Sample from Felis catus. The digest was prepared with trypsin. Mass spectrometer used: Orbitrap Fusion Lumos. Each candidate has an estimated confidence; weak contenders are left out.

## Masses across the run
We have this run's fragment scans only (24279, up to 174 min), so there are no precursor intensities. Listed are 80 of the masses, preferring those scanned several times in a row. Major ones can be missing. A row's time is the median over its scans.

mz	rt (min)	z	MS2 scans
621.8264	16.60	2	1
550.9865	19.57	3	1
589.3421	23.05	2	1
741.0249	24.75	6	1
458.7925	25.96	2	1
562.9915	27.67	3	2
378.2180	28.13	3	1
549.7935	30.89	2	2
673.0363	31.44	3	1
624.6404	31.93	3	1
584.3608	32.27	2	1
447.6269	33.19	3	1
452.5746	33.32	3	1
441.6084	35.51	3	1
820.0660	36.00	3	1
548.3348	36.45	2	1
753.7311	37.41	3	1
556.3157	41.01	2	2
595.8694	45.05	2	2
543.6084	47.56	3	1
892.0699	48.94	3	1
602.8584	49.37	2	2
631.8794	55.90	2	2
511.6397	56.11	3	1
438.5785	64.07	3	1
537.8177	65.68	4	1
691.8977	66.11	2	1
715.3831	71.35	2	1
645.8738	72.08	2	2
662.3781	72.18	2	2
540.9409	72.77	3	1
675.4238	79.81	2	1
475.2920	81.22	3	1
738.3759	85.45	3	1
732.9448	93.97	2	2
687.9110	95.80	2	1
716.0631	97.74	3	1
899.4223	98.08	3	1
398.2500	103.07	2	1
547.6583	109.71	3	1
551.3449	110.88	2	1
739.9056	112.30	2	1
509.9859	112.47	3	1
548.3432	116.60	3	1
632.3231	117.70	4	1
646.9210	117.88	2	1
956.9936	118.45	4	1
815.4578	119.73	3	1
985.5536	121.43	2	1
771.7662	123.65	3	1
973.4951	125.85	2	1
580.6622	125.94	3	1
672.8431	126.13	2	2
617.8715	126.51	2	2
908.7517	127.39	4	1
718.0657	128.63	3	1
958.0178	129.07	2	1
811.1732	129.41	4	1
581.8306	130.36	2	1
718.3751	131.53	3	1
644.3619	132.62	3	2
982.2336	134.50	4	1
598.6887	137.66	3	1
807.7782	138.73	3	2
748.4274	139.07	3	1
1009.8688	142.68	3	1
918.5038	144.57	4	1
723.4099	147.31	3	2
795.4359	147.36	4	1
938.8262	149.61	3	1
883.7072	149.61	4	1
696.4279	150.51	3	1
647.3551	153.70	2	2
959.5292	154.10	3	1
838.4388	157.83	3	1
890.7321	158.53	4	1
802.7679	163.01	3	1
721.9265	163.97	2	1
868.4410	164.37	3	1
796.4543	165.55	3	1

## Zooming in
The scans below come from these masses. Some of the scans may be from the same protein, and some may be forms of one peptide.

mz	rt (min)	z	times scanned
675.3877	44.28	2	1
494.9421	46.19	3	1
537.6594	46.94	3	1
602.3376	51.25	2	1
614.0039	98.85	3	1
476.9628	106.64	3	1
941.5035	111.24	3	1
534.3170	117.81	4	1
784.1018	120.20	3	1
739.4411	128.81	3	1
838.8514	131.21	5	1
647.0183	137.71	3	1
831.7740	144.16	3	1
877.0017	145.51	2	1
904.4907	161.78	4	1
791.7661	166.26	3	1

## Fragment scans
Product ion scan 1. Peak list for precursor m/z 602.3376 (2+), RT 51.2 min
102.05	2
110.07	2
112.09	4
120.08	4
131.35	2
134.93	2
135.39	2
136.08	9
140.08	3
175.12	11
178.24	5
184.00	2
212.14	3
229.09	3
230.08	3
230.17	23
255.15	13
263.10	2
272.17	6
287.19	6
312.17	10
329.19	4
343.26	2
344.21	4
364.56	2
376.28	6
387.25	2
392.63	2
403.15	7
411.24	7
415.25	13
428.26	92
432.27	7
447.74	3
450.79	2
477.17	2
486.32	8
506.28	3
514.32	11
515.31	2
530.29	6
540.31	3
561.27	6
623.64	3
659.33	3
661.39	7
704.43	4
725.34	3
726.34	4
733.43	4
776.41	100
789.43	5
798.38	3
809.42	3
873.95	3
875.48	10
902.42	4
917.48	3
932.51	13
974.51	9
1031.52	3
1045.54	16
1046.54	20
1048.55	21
Ion assignments: 175.12 [y1 +R], 272.17 [y2 +P], 329.19 [y3 +G], 428.26 [y4 +V], 917.48 [y9], 287.19 [b1 +(+229.16)-G], 776.41 [b6], 875.48 [b7 +V], 932.51 [b8 +G], 255.15 [y2-NH3], 312.17 [y3-NH3], 411.24 [y4-NH3], 112.09 [imm(R-NH3)], 120.08 [imm(F)], 230.17 [cleaved tag]
Interpretation: (+229.16)-GPSFASVGPR
Conf.: 95%
From: C2H2-type domain-containing protein (ZNF550, A0ABI8AQY4)

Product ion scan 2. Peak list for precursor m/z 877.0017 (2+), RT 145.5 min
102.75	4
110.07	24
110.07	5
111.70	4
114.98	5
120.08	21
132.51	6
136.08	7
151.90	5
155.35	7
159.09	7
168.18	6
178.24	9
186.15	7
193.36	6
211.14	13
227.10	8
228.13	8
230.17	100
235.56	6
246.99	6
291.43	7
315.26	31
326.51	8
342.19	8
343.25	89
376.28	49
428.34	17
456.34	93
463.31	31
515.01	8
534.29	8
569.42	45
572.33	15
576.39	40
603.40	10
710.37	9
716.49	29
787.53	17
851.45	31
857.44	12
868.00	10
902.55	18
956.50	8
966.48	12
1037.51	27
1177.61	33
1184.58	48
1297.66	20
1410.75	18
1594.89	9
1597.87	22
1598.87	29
Ion assignments: 376.28 [y1 +K(+229.16)], 463.31 [y2 +S], 576.39 [y3 +L], 851.45 [y5 +C(+57.02)D], 966.48 [y6 +D], 1037.51 [y7 +A], 1184.58 [y8 +F], 1297.66 [y9 +I], 1410.75 [y10 +I], 343.25 [b1 +(+229.16)-L], 456.34 [b2 +I], 569.42 [b3 +I], 716.49 [b4 +F], 787.53 [b5 +A], 902.55 [b6 +D], 1177.61 [b8 +C(+57.02)D], 315.26 [a1], 428.34 [a2], 868.00 [precursor-H2O²⁺], 120.08 [imm(F)], 230.17 [cleaved tag]
Interpretation: (+229.16)-LIIFADC(+57.02)DLSK(+229.16)
Conf.: 99%
From: 10-formyltetrahydrofolate dehydrogenase (ALDH1L1, A0ABI7XFW3)

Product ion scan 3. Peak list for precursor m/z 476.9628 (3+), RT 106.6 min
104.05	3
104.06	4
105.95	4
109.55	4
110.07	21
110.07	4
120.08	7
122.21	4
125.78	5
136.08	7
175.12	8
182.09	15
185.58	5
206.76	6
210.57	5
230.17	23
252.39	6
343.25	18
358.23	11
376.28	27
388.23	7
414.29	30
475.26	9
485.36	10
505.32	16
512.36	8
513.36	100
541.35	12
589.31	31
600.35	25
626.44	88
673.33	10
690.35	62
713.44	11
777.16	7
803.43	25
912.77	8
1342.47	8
Ion assignments: 175.12 [y1 +R], 388.23 [y3 +NV], 475.26 [y4 +S], 589.31 [y5 +N], 690.35 [y6 +T], 803.43 [y7 +I], 343.25 [b1 +(+229.16)-L], 414.29 [b2 +A], 513.36 [b3 +V], 626.44 [b4 +L], 673.33 [y6-NH3], 485.36 [a3], 230.17 [cleaved tag]
Interpretation: (+229.16)-LAVLITNSNVR
Conf.: 99%
From: Galactokinase 1 (GALK1, A0ABI8ADP9)

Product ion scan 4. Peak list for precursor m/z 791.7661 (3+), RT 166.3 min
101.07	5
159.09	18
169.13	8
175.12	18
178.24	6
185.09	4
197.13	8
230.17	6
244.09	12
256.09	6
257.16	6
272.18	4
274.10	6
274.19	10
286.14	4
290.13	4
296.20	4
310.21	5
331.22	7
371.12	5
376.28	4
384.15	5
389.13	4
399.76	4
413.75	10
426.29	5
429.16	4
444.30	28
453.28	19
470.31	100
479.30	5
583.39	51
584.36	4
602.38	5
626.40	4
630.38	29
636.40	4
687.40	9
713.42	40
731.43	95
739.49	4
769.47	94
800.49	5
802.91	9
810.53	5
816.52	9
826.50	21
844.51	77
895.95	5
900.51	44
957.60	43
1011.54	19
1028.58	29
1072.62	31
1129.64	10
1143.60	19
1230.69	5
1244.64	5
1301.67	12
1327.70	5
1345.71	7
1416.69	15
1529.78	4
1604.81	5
Ion assignments: 175.12 [y1 +R], 274.19 [y2 +V], 470.31 [y4 +PV], 583.39 [y5 +L], 769.47 [y6 +W], 900.51 [y7 +M], 1028.58 [y8 +Q], 1143.60 [y9 +D], 1244.64 [y10 +T], 1301.67 [y11 +G], 1416.69 [y12 +D], 1529.78 [y13 +L], 331.22 [b1 +(+229.16)-T], 444.30 [b2 +L], 630.38 [b3 +W], 731.43 [b4 +T], 844.51 [b5 +I], 957.60 [b6 +L], 1072.62 [b7 +D], 1129.64 [b8 +G], 1230.69 [b9 +T], 1345.71 [b10 +D], 1604.81 [b12 +QM], 257.16 [y2-NH3], 453.28 [y4-NH3], 1011.54 [y8-NH3], 426.29 [b2-H2O], 713.42 [b4-H2O], 826.50 [b5-H2O], 1327.70 [b10-H2O], 602.38 [a3], 816.52 [a5], 169.13 [internal PV-CO], 197.13 [internal PV], 244.09 [internal DQ], 256.09 [internal DGT-H2O], 274.10 [internal DGT], 286.14 [internal LDG], 296.20 [internal PVV], 310.21 [internal LPV], 389.13 [internal DGTD], 101.07 [imm(Q)], 159.09 [imm(W)], 230.17 [cleaved tag]
Interpretation: (+229.16)-TLWTILDGTDQMWLPVVR
Conf.: 99%
From: Phosphoglycerate mutase (PGAM2, A0ABI7X650)

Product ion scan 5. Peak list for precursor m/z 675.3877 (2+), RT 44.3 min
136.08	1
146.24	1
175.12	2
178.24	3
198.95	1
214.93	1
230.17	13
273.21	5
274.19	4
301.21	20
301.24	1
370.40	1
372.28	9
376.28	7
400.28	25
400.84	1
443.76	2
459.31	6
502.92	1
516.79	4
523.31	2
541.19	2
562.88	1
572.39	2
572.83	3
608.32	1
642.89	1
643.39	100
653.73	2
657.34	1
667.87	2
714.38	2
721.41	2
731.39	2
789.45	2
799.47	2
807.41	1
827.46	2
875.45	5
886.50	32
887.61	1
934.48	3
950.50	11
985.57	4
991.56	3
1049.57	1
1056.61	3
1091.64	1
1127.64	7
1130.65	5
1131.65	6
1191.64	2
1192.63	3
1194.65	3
Ion assignments: 376.28 [y1 +K(+229.16)], 523.31 [y2 +M(+15.99)], 950.50 [y6], 1049.57 [y7 +V], 301.21 [b1 +(+229.16)-A], 400.28 [b2 +V], 714.38 [b5 +PGC(+57.02)], 827.46 [b6 +L], 459.31 [y2-CH4SO], 572.39 [y3-CH4SO], 789.45 [y5-CH4SO], 886.50 [y6-CH4SO], 985.57 [y7-CH4SO], 273.21 [a1], 372.28 [a2], 799.47 [a6], 643.39 [precursor-CH4SO²⁺], 230.17 [cleaved tag]
Interpretation: (+229.16)-AVPGC(+57.02)LM(+15.99)K(+229.16)
Conf.: 99%
From: Long-chain-fatty-acid--CoA ligase ACSBG1 (ACSBG1, A0ABI7Z3X1)

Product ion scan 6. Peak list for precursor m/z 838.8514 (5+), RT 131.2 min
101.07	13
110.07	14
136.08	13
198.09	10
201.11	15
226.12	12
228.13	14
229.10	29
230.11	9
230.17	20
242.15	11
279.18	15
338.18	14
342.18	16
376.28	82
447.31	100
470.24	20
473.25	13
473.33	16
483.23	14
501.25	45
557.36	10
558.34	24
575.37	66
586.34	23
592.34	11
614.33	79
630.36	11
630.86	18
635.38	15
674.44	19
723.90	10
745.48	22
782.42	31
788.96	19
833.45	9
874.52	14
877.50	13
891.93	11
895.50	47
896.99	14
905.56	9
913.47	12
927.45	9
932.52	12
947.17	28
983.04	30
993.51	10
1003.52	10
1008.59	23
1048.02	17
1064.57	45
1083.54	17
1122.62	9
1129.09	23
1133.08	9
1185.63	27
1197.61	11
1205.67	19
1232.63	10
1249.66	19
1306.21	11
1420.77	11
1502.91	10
Ion assignments: -
Interpretation: no peptide assigned

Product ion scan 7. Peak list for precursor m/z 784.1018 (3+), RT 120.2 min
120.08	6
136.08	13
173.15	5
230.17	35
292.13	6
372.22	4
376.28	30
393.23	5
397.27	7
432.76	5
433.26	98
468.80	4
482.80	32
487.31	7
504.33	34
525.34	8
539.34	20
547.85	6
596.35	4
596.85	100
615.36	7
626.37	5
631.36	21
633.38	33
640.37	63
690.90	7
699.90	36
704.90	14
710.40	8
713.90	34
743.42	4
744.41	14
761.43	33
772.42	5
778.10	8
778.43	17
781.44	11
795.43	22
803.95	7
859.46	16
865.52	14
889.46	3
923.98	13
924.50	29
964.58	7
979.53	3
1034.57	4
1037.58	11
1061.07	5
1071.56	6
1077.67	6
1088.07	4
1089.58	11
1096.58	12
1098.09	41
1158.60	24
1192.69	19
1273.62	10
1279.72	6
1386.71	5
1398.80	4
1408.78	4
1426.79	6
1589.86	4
Ion assignments: 376.28 [y1 +K(+229.16)], 504.33 [y2 +Q], 633.38 [y3 +E], 761.43 [y4 +Q], 924.50 [y5 +Y], 1071.56 [y6 +F], 1158.60 [y7 +S], 1273.62 [y8 +D], 1386.71 [y9 +I], 979.53 [y12²⁺ +K(+229.16)DV], 393.23 [b1 +(+229.16)-Y], 865.52 [b3 +K(+229.16)D], 433.26 [b3²⁺], 964.58 [b4 +V], 482.80 [b4²⁺], 1077.67 [b5 +I], 539.34 [b5²⁺], 1192.69 [b6 +D], 596.85 [b6²⁺], 1279.72 [b7 +S], 640.37 [b7²⁺], 1426.79 [b8 +F], 713.90 [b8²⁺], 1589.86 [b9 +Y], 795.43 [b9²⁺], 859.46 [b10²⁺ +Q], 923.98 [b11²⁺ +E], 487.31 [y2-NH3], 615.36 [y3-H2O], 743.42 [y4-H2O], 744.41 [y4-NH3], 372.22 [y4-H2O²⁺], 631.36 [b7-H2O²⁺], 1408.78 [b8-H2O], 704.90 [b8-H2O²⁺], 1398.80 [a8], 778.10 [precursor-H2O³⁺], 778.43 [precursor-NH3³⁺], 292.13 [internal YQ], 120.08 [imm(F)], 136.08 [imm(Y)], 230.17 [cleaved tag]
Interpretation: (+229.16)-YK(+229.16)DVIDSFYQEQK(+229.16)
Conf.: 99%
From: Long-chain-fatty-acid--CoA ligase ACSBG1 (ACSBG1, A0ABI7Z3X1)

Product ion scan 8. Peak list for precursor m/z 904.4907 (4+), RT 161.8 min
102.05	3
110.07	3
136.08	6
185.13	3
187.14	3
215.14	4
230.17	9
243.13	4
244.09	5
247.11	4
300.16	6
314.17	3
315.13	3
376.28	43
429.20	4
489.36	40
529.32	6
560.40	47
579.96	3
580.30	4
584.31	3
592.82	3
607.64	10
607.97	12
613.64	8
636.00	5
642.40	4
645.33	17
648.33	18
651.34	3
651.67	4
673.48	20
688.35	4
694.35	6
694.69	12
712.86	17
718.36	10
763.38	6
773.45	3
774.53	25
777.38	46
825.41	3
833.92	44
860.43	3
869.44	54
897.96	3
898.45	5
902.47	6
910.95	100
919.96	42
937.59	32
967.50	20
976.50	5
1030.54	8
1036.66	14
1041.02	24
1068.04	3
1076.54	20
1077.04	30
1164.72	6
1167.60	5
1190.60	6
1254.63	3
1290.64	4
Ion assignments: 376.28 [y1 +K(+229.16)], 489.36 [y2 +L], 560.40 [y3 +A], 673.48 [y4 +L], 774.53 [y5 +T], 937.59 [y6 +Y], 1036.66 [y7 +V], 1164.72 [y9 +GA], 529.32 [b3 +(+229.16)-LAD], 642.40 [b4 +L], 773.45 [b5 +M], 1030.54 [b7 +EQ], 1167.60 [b8 +H], 584.31 [b8²⁺], 648.33 [b9²⁺ +Q], 712.86 [b10²⁺ +E], 777.38 [b11²⁺ +E], 833.92 [b12²⁺ +L], 869.44 [b13²⁺ +A], 919.96 [b14²⁺ +T], 976.50 [b15²⁺ +I], 1041.02 [b16²⁺ +E], 1076.54 [b17²⁺ +A], 1190.60 [b19²⁺ +LD], 1254.63 [b21²⁺ +AG], 860.43 [b13-H2O²⁺], 910.95 [b14-H2O²⁺], 967.50 [b15-H2O²⁺], 1068.04 [b17-NH3²⁺], 185.13 [internal LA], 187.14 [internal TI-CO], 215.14 [internal TI], 243.13 [internal EL], 244.09 [internal DAG], 300.16 [internal ADL], 314.17 [internal ELA], 315.13 [internal DAGA], 429.20 [internal EALD], 102.05 [imm(E)], 110.07 [imm(H)], 136.08 [imm(Y)], 230.17 [cleaved tag], 1077.04 [b17²⁺+i]
Interpretation: (+229.16)-LADLMEQHQEELATIEALDAGAVYTLALK(+229.16)
Conf.: 99%
From: 10-formyltetrahydrofolate dehydrogenase (ALDH1L1, A0ABI7XFW3)

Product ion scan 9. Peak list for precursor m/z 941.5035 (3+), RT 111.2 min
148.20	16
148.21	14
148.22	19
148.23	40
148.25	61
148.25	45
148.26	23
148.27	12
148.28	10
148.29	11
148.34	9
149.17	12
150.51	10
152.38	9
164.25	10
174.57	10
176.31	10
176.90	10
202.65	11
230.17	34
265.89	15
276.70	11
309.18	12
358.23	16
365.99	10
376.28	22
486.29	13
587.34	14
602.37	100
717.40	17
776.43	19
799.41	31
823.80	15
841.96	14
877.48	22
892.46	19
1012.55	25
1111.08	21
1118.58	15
Ion assignments: 376.28 [y1 +K(+229.16)], 602.37 [y3 +PE], 717.40 [y4 +D], 1012.55 [y13²⁺], 1118.58 [y15²⁺ +PD], 358.23 [b1 +(+229.16)-Q], 486.29 [b2 +Q], 587.34 [b3 +T], 799.41 [b5 +PD], 776.43 [b10²⁺], 841.96 [b11²⁺ +M], 1111.08 [b15²⁺], 230.17 [cleaved tag]
Interpretation: (+229.16)-QQTPDK(+229.16)PSPNMFYIDPEK(+229.16)
Conf.: 99%
From: Cadherin-13 (CDH13, A0ABI7WFR5)

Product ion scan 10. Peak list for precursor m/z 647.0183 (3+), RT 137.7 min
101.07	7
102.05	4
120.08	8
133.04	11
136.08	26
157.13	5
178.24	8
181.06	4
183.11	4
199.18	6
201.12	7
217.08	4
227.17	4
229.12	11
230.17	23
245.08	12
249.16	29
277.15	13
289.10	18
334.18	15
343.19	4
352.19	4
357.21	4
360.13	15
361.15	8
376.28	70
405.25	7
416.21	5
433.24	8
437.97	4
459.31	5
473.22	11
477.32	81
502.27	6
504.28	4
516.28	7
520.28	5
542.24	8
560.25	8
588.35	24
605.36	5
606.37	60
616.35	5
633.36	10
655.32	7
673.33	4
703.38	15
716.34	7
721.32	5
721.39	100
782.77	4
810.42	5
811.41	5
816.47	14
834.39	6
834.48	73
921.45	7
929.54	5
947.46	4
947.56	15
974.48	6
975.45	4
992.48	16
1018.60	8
Ion assignments: 376.28 [y1 +K(+229.16)], 477.32 [y2 +T], 606.37 [y3 +E], 721.39 [y4 +D], 834.48 [y5 +L], 947.56 [y6 +I], 1018.60 [y7 +A], 277.15 [b2 +LY], 334.18 [b3 +G], 433.24 [b4 +V], 520.28 [b5 +S], 633.36 [b6 +L], 921.45 [b8 +C(+57.02)Q], 992.48 [b9 +A], 459.31 [y2-H2O], 588.35 [y3-H2O], 703.38 [y4-H2O], 352.19 [y4-H2O²⁺], 816.47 [y5-H2O], 929.54 [y6-H2O], 502.27 [b5-H2O], 974.48 [b9-H2O], 975.45 [b9-NH3], 249.16 [a2], 405.25 [a4], 605.36 [a6], 183.11 [internal SL-H2O], 199.18 [internal IL-CO], 201.12 [internal SL], 217.08 [internal DE-CO], 227.17 [internal IL], 229.12 [internal LD], 245.08 [internal DE], 289.10 [internal C(+57.02)Q], 357.21 [internal GVSL], 360.13 [internal C(+57.02)QA], 361.15 [internal SLC(+57.02)], 473.22 [internal LC(+57.02)QA], 101.07 [imm(Q)], 102.05 [imm(E)], 133.04 [imm(C(cam))], 136.08 [imm(Y)], 230.17 [cleaved tag]
Interpretation: LYGVSLC(+57.02)QAILDETK(+229.16)
Conf.: 99%
From: Annexin (ANXA1, A0ABI7YAP7)

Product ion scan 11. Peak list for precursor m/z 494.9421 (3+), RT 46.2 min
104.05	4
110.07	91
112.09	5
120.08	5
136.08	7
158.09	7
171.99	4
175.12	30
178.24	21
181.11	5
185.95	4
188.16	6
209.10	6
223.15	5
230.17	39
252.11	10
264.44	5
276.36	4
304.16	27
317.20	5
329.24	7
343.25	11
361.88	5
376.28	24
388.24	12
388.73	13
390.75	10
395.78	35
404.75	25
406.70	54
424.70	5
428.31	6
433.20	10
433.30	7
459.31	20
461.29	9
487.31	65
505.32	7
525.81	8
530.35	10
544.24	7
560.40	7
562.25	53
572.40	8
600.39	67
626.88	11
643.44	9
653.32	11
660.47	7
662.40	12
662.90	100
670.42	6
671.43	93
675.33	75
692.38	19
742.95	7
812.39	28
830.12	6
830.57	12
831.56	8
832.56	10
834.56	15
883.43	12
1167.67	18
Ion assignments: 175.12 [y1 +R], 304.16 [y2 +E], 433.20 [y3 +E], 562.25 [y4 +E], 675.33 [y5 +L], 812.39 [y6 +H], 406.70 [y6²⁺], 883.43 [y7 +A], 388.24 [b2 +(+229.16)-TG], 487.31 [b3 +V], 600.39 [b4 +L], 671.43 [b5 +A], 404.75 [b6²⁺ +H], 461.29 [b7²⁺ +L], 525.81 [b8²⁺ +E], 158.09 [y1-NH3], 544.24 [y4-H2O], 459.31 [a3], 572.40 [a4], 643.44 [a5], 181.11 [internal AH-CO], 209.10 [internal AH], 110.07 [imm(H)], 112.09 [imm(R-NH3)], 230.17 [cleaved tag]
Interpretation: (+229.16)-TGVLAHLEEER
Conf.: 99%
From: Myosin heavy chain 11 (MYH11, A0ABI7XLU1)

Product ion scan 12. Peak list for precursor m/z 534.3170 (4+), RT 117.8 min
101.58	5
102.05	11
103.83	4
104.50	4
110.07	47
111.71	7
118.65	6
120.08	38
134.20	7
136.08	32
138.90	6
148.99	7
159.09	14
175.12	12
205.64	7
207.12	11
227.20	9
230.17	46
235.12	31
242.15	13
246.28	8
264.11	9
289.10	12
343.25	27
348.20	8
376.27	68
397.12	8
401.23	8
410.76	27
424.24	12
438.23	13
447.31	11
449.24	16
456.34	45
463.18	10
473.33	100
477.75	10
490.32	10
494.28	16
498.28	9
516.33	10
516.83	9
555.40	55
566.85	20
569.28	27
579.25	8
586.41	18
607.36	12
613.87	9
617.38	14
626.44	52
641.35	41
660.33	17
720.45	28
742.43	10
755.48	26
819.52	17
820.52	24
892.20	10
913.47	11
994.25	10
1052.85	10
Ion assignments: 376.27 [y1 +K(+229.16)], 473.33 [y2 +P], 586.41 [y3 +L], 820.52 [y5 +PH], 410.76 [y5²⁺], 566.85 [y9²⁺], 343.25 [b1 +(+229.16)-L], 456.34 [b2 +L], 555.40 [b3 +V], 626.44 [b4 +A], 755.48 [b5 +E], 207.12 [internal PH-CO], 235.12 [internal PH], 242.15 [internal GAL], 289.10 [internal C(+57.02)GA], 348.20 [internal PHL], 102.05 [imm(E)], 110.07 [imm(H)], 230.17 [cleaved tag]
Interpretation: (+229.16)-LLVAESC(+57.02)GALAPHLPK(+229.16)
Conf.: 99%
From: RAB11 binding and LisH domain, coiled-coil and HEAT repeat containing (RELCH, A0ABI7Z0H9)

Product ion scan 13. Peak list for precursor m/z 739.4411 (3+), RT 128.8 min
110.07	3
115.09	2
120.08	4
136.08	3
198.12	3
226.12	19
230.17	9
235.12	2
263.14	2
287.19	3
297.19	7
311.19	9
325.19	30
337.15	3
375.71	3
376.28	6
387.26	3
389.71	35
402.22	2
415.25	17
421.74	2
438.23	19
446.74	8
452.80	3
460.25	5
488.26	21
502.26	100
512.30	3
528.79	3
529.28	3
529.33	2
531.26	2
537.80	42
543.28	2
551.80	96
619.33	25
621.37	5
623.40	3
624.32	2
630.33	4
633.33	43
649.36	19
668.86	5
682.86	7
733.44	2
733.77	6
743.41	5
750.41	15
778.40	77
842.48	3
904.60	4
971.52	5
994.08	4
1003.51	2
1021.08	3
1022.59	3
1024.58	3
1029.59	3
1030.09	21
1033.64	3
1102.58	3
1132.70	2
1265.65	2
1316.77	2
Ion assignments: 376.28 [y1 +K(+229.16)], 904.60 [y4 +NGK(+229.16)], 452.80 [y4²⁺], 1033.64 [y5 +E], 1132.70 [y6 +V], 623.40 [y7²⁺ +L], 287.19 [b1 +(+229.16)-G], 402.22 [b2 +D], 531.26 [b3 +E], 630.33 [b4 +V], 743.41 [b5 +I], 842.48 [b6 +V], 971.52 [b7 +E], 733.44 [precursor-H2O³⁺], 733.77 [precursor-NH3³⁺], 230.17 [cleaved tag]
Interpretation: (+229.16)-GDEVIVELVENGK(+229.16)K(+229.16)
Conf.: 90%
From: Myosin heavy chain 11 (MYH11, A0ABI7XLU1)

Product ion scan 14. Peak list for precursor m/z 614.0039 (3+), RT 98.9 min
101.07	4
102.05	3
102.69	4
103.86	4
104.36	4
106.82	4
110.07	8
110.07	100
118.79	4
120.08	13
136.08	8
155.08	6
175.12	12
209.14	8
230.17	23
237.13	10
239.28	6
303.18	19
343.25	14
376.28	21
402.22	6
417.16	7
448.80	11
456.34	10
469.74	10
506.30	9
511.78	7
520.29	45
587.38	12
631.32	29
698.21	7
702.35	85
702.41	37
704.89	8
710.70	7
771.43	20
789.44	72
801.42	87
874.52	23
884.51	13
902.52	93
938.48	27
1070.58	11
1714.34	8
Ion assignments: 175.12 [y1 +R], 303.18 [y2 +Q], 631.32 [y5 +AQE], 702.35 [y6 +A], 801.42 [y7 +V], 938.48 [y8 +H], 469.74 [y8²⁺], 343.25 [b1 +(+229.16)-L], 456.34 [b2 +I], 587.38 [b3 +M], 702.41 [b4 +D], 789.44 [b5 +S], 902.52 [b6 +L], 520.29 [b7²⁺ +H], 704.89 [b11²⁺], 771.43 [b5-H2O], 884.51 [b6-H2O], 874.52 [a6], 209.14 [internal HV-CO], 237.13 [internal HV], 101.07 [imm(Q)], 102.05 [imm(E)], 110.07 [imm(H)], 230.17 [cleaved tag]
Interpretation: (+229.16)-LIMDSLHVAAQEQR
Conf.: 99%
From: Dynamin-type G domain-containing protein (MFN2, A0ABI8AIN0)

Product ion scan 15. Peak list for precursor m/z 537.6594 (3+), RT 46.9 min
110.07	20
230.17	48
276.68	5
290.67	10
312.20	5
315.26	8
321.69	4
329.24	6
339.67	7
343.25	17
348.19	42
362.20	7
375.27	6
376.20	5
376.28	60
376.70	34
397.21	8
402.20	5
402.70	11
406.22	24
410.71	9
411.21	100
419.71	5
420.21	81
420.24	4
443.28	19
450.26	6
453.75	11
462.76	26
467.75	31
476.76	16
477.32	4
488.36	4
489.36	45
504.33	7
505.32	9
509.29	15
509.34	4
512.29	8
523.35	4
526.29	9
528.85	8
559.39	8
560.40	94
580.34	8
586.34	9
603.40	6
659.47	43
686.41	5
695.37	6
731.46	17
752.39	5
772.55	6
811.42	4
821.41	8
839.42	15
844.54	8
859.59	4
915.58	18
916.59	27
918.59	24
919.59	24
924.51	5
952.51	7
Ion assignments: 376.28 [y1 +K(+229.16)], 489.36 [y2 +L], 560.40 [y3 +A], 659.47 [y4 +V], 772.55 [y5 +L], 859.59 [y6 +S], 329.24 [b1 +(+229.16)-V], 443.28 [b2 +N], 580.34 [b3 +H], 290.67 [b3²⁺], 695.37 [b4 +D], 348.19 [b4²⁺], 752.39 [b5 +G], 376.70 [b5²⁺], 839.42 [b6 +S], 420.21 [b6²⁺], 952.51 [b7 +L], 476.76 [b7²⁺], 526.29 [b8²⁺ +V], 339.67 [b4-NH3²⁺], 821.41 [b6-H2O], 411.21 [b6-H2O²⁺], 467.75 [b7-H2O²⁺], 811.42 [a6], 924.51 [a7], 110.07 [imm(H)], 230.17 [cleaved tag]
Interpretation: (+229.16)-VNHDGSLVALK(+229.16)
Conf.: 99%
From: Cadherin-13 (CDH13, A0ABI7WFR5)

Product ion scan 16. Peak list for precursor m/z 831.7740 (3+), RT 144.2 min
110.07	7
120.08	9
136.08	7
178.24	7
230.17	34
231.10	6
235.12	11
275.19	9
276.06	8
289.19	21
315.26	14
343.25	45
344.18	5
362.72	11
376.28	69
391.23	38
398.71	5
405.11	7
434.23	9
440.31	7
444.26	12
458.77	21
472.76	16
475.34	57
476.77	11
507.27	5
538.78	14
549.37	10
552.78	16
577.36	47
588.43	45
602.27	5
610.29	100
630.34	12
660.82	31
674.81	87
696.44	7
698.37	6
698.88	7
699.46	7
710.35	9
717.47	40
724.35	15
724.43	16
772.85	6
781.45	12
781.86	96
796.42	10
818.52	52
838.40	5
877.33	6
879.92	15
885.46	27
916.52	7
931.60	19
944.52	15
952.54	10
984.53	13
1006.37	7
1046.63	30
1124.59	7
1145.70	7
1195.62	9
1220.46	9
Ion assignments: 376.28 [y1 +K(+229.16)], 475.34 [y2 +V], 588.43 [y3 +L], 717.47 [y4 +E], 818.52 [y5 +T], 931.60 [y6 +L], 1046.63 [y7 +D], 1145.70 [y8 +V], 343.25 [b1 +(+229.16)-I], 440.31 [b2 +P], 577.36 [b3 +H], 289.19 [b3²⁺], 724.43 [b4 +F], 362.72 [b4²⁺], 781.45 [b5 +G], 391.23 [b5²⁺], 944.52 [b6 +Y], 472.76 [b6²⁺], 552.78 [b7²⁺ +C(+57.02)], 610.29 [b8²⁺ +D], 674.81 [b9²⁺ +E], 724.35 [b10²⁺ +V], 781.86 [b11²⁺ +D], 838.40 [b12²⁺ +L], 699.46 [y4-H2O], 772.85 [b11-H2O²⁺], 879.92 [b13-H2O²⁺], 315.26 [a1], 549.37 [a3], 696.44 [a4], 916.52 [a6], 231.10 [internal TE], 235.12 [internal PH], 276.06 [internal C(+57.02)D], 344.18 [internal LTE], 405.11 [internal C(+57.02)DE], 602.27 [internal PHFGY], 110.07 [imm(H)], 120.08 [imm(F)], 136.08 [imm(Y)], 230.17 [cleaved tag]
Interpretation: (+229.16)-IPHFGYC(+57.02)DEVDLTELVK(+229.16)
Conf.: 99%
From: Dihydrolipoamide acetyltransferase component of pyruvate dehydrogenase complex (DBT, A0ABI7YYP4)

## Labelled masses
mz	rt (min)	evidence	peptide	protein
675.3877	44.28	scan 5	(+229.16)-AVPGC(+57.02)LM(+15.99)K(+229.16)	ACSBG1
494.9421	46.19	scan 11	(+229.16)-TGVLAHLEEER	MYH11
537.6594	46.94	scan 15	(+229.16)-VNHDGSLVALK(+229.16)	CDH13
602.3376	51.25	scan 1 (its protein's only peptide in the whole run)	(+229.16)-GPSFASVGPR	ZNF550 (rests on one peptide)
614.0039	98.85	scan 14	(+229.16)-LIMDSLHVAAQEQR	MFN2
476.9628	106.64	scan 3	(+229.16)-LAVLITNSNVR	GALK1
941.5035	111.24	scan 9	(+229.16)-QQTPDK(+229.16)PSPNMFYIDPEK(+229.16)	CDH13
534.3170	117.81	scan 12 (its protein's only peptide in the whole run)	(+229.16)-LLVAESC(+57.02)GALAPHLPK(+229.16)	RELCH (rests on one peptide)
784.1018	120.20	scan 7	(+229.16)-YK(+229.16)DVIDSFYQEQK(+229.16)	ACSBG1
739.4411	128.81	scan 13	(+229.16)-GDEVIVELVENGK(+229.16)K(+229.16)	MYH11
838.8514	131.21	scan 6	unknown	-
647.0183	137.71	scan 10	LYGVSLC(+57.02)QAILDETK(+229.16)	ANXA1
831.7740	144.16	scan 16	(+229.16)-IPHFGYC(+57.02)DEVDLTELVK(+229.16)	DBT
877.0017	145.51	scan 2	(+229.16)-LIIFADC(+57.02)DLSK(+229.16)	ALDH1L1
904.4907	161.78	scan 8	(+229.16)-LADLMEQHQEELATIEALDAGAVYTLALK(+229.16)	ALDH1L1
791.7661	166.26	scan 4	(+229.16)-TLWTILDGTDQMWLPVVR	PGAM2

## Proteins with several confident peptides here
- Scans 2 and 8: 2 peptides of 10-formyltetrahydrofolate dehydrogenase (ALDH1L1, A0ABI7XFW3). These scans cover residues 492-520 and 680-690 of its 902 residues.
- Scans 5 and 7: 2 peptides of Long-chain-fatty-acid--CoA ligase ACSBG1 (ACSBG1, A0ABI7Z3X1). These scans cover residues 567-574 and 779-791 of its 792 residues.
- Scans 9 and 15: 2 peptides of Cadherin-13 (CDH13, A0ABI7WFR5). These scans cover residues 79-89 and 292-309 of its 717 residues.
- Scans 11 and 13: 2 peptides of Myosin heavy chain 11 (MYH11, A0ABI7XLU1). These scans cover residues 55-68 and 779-789 of its 1979 residues.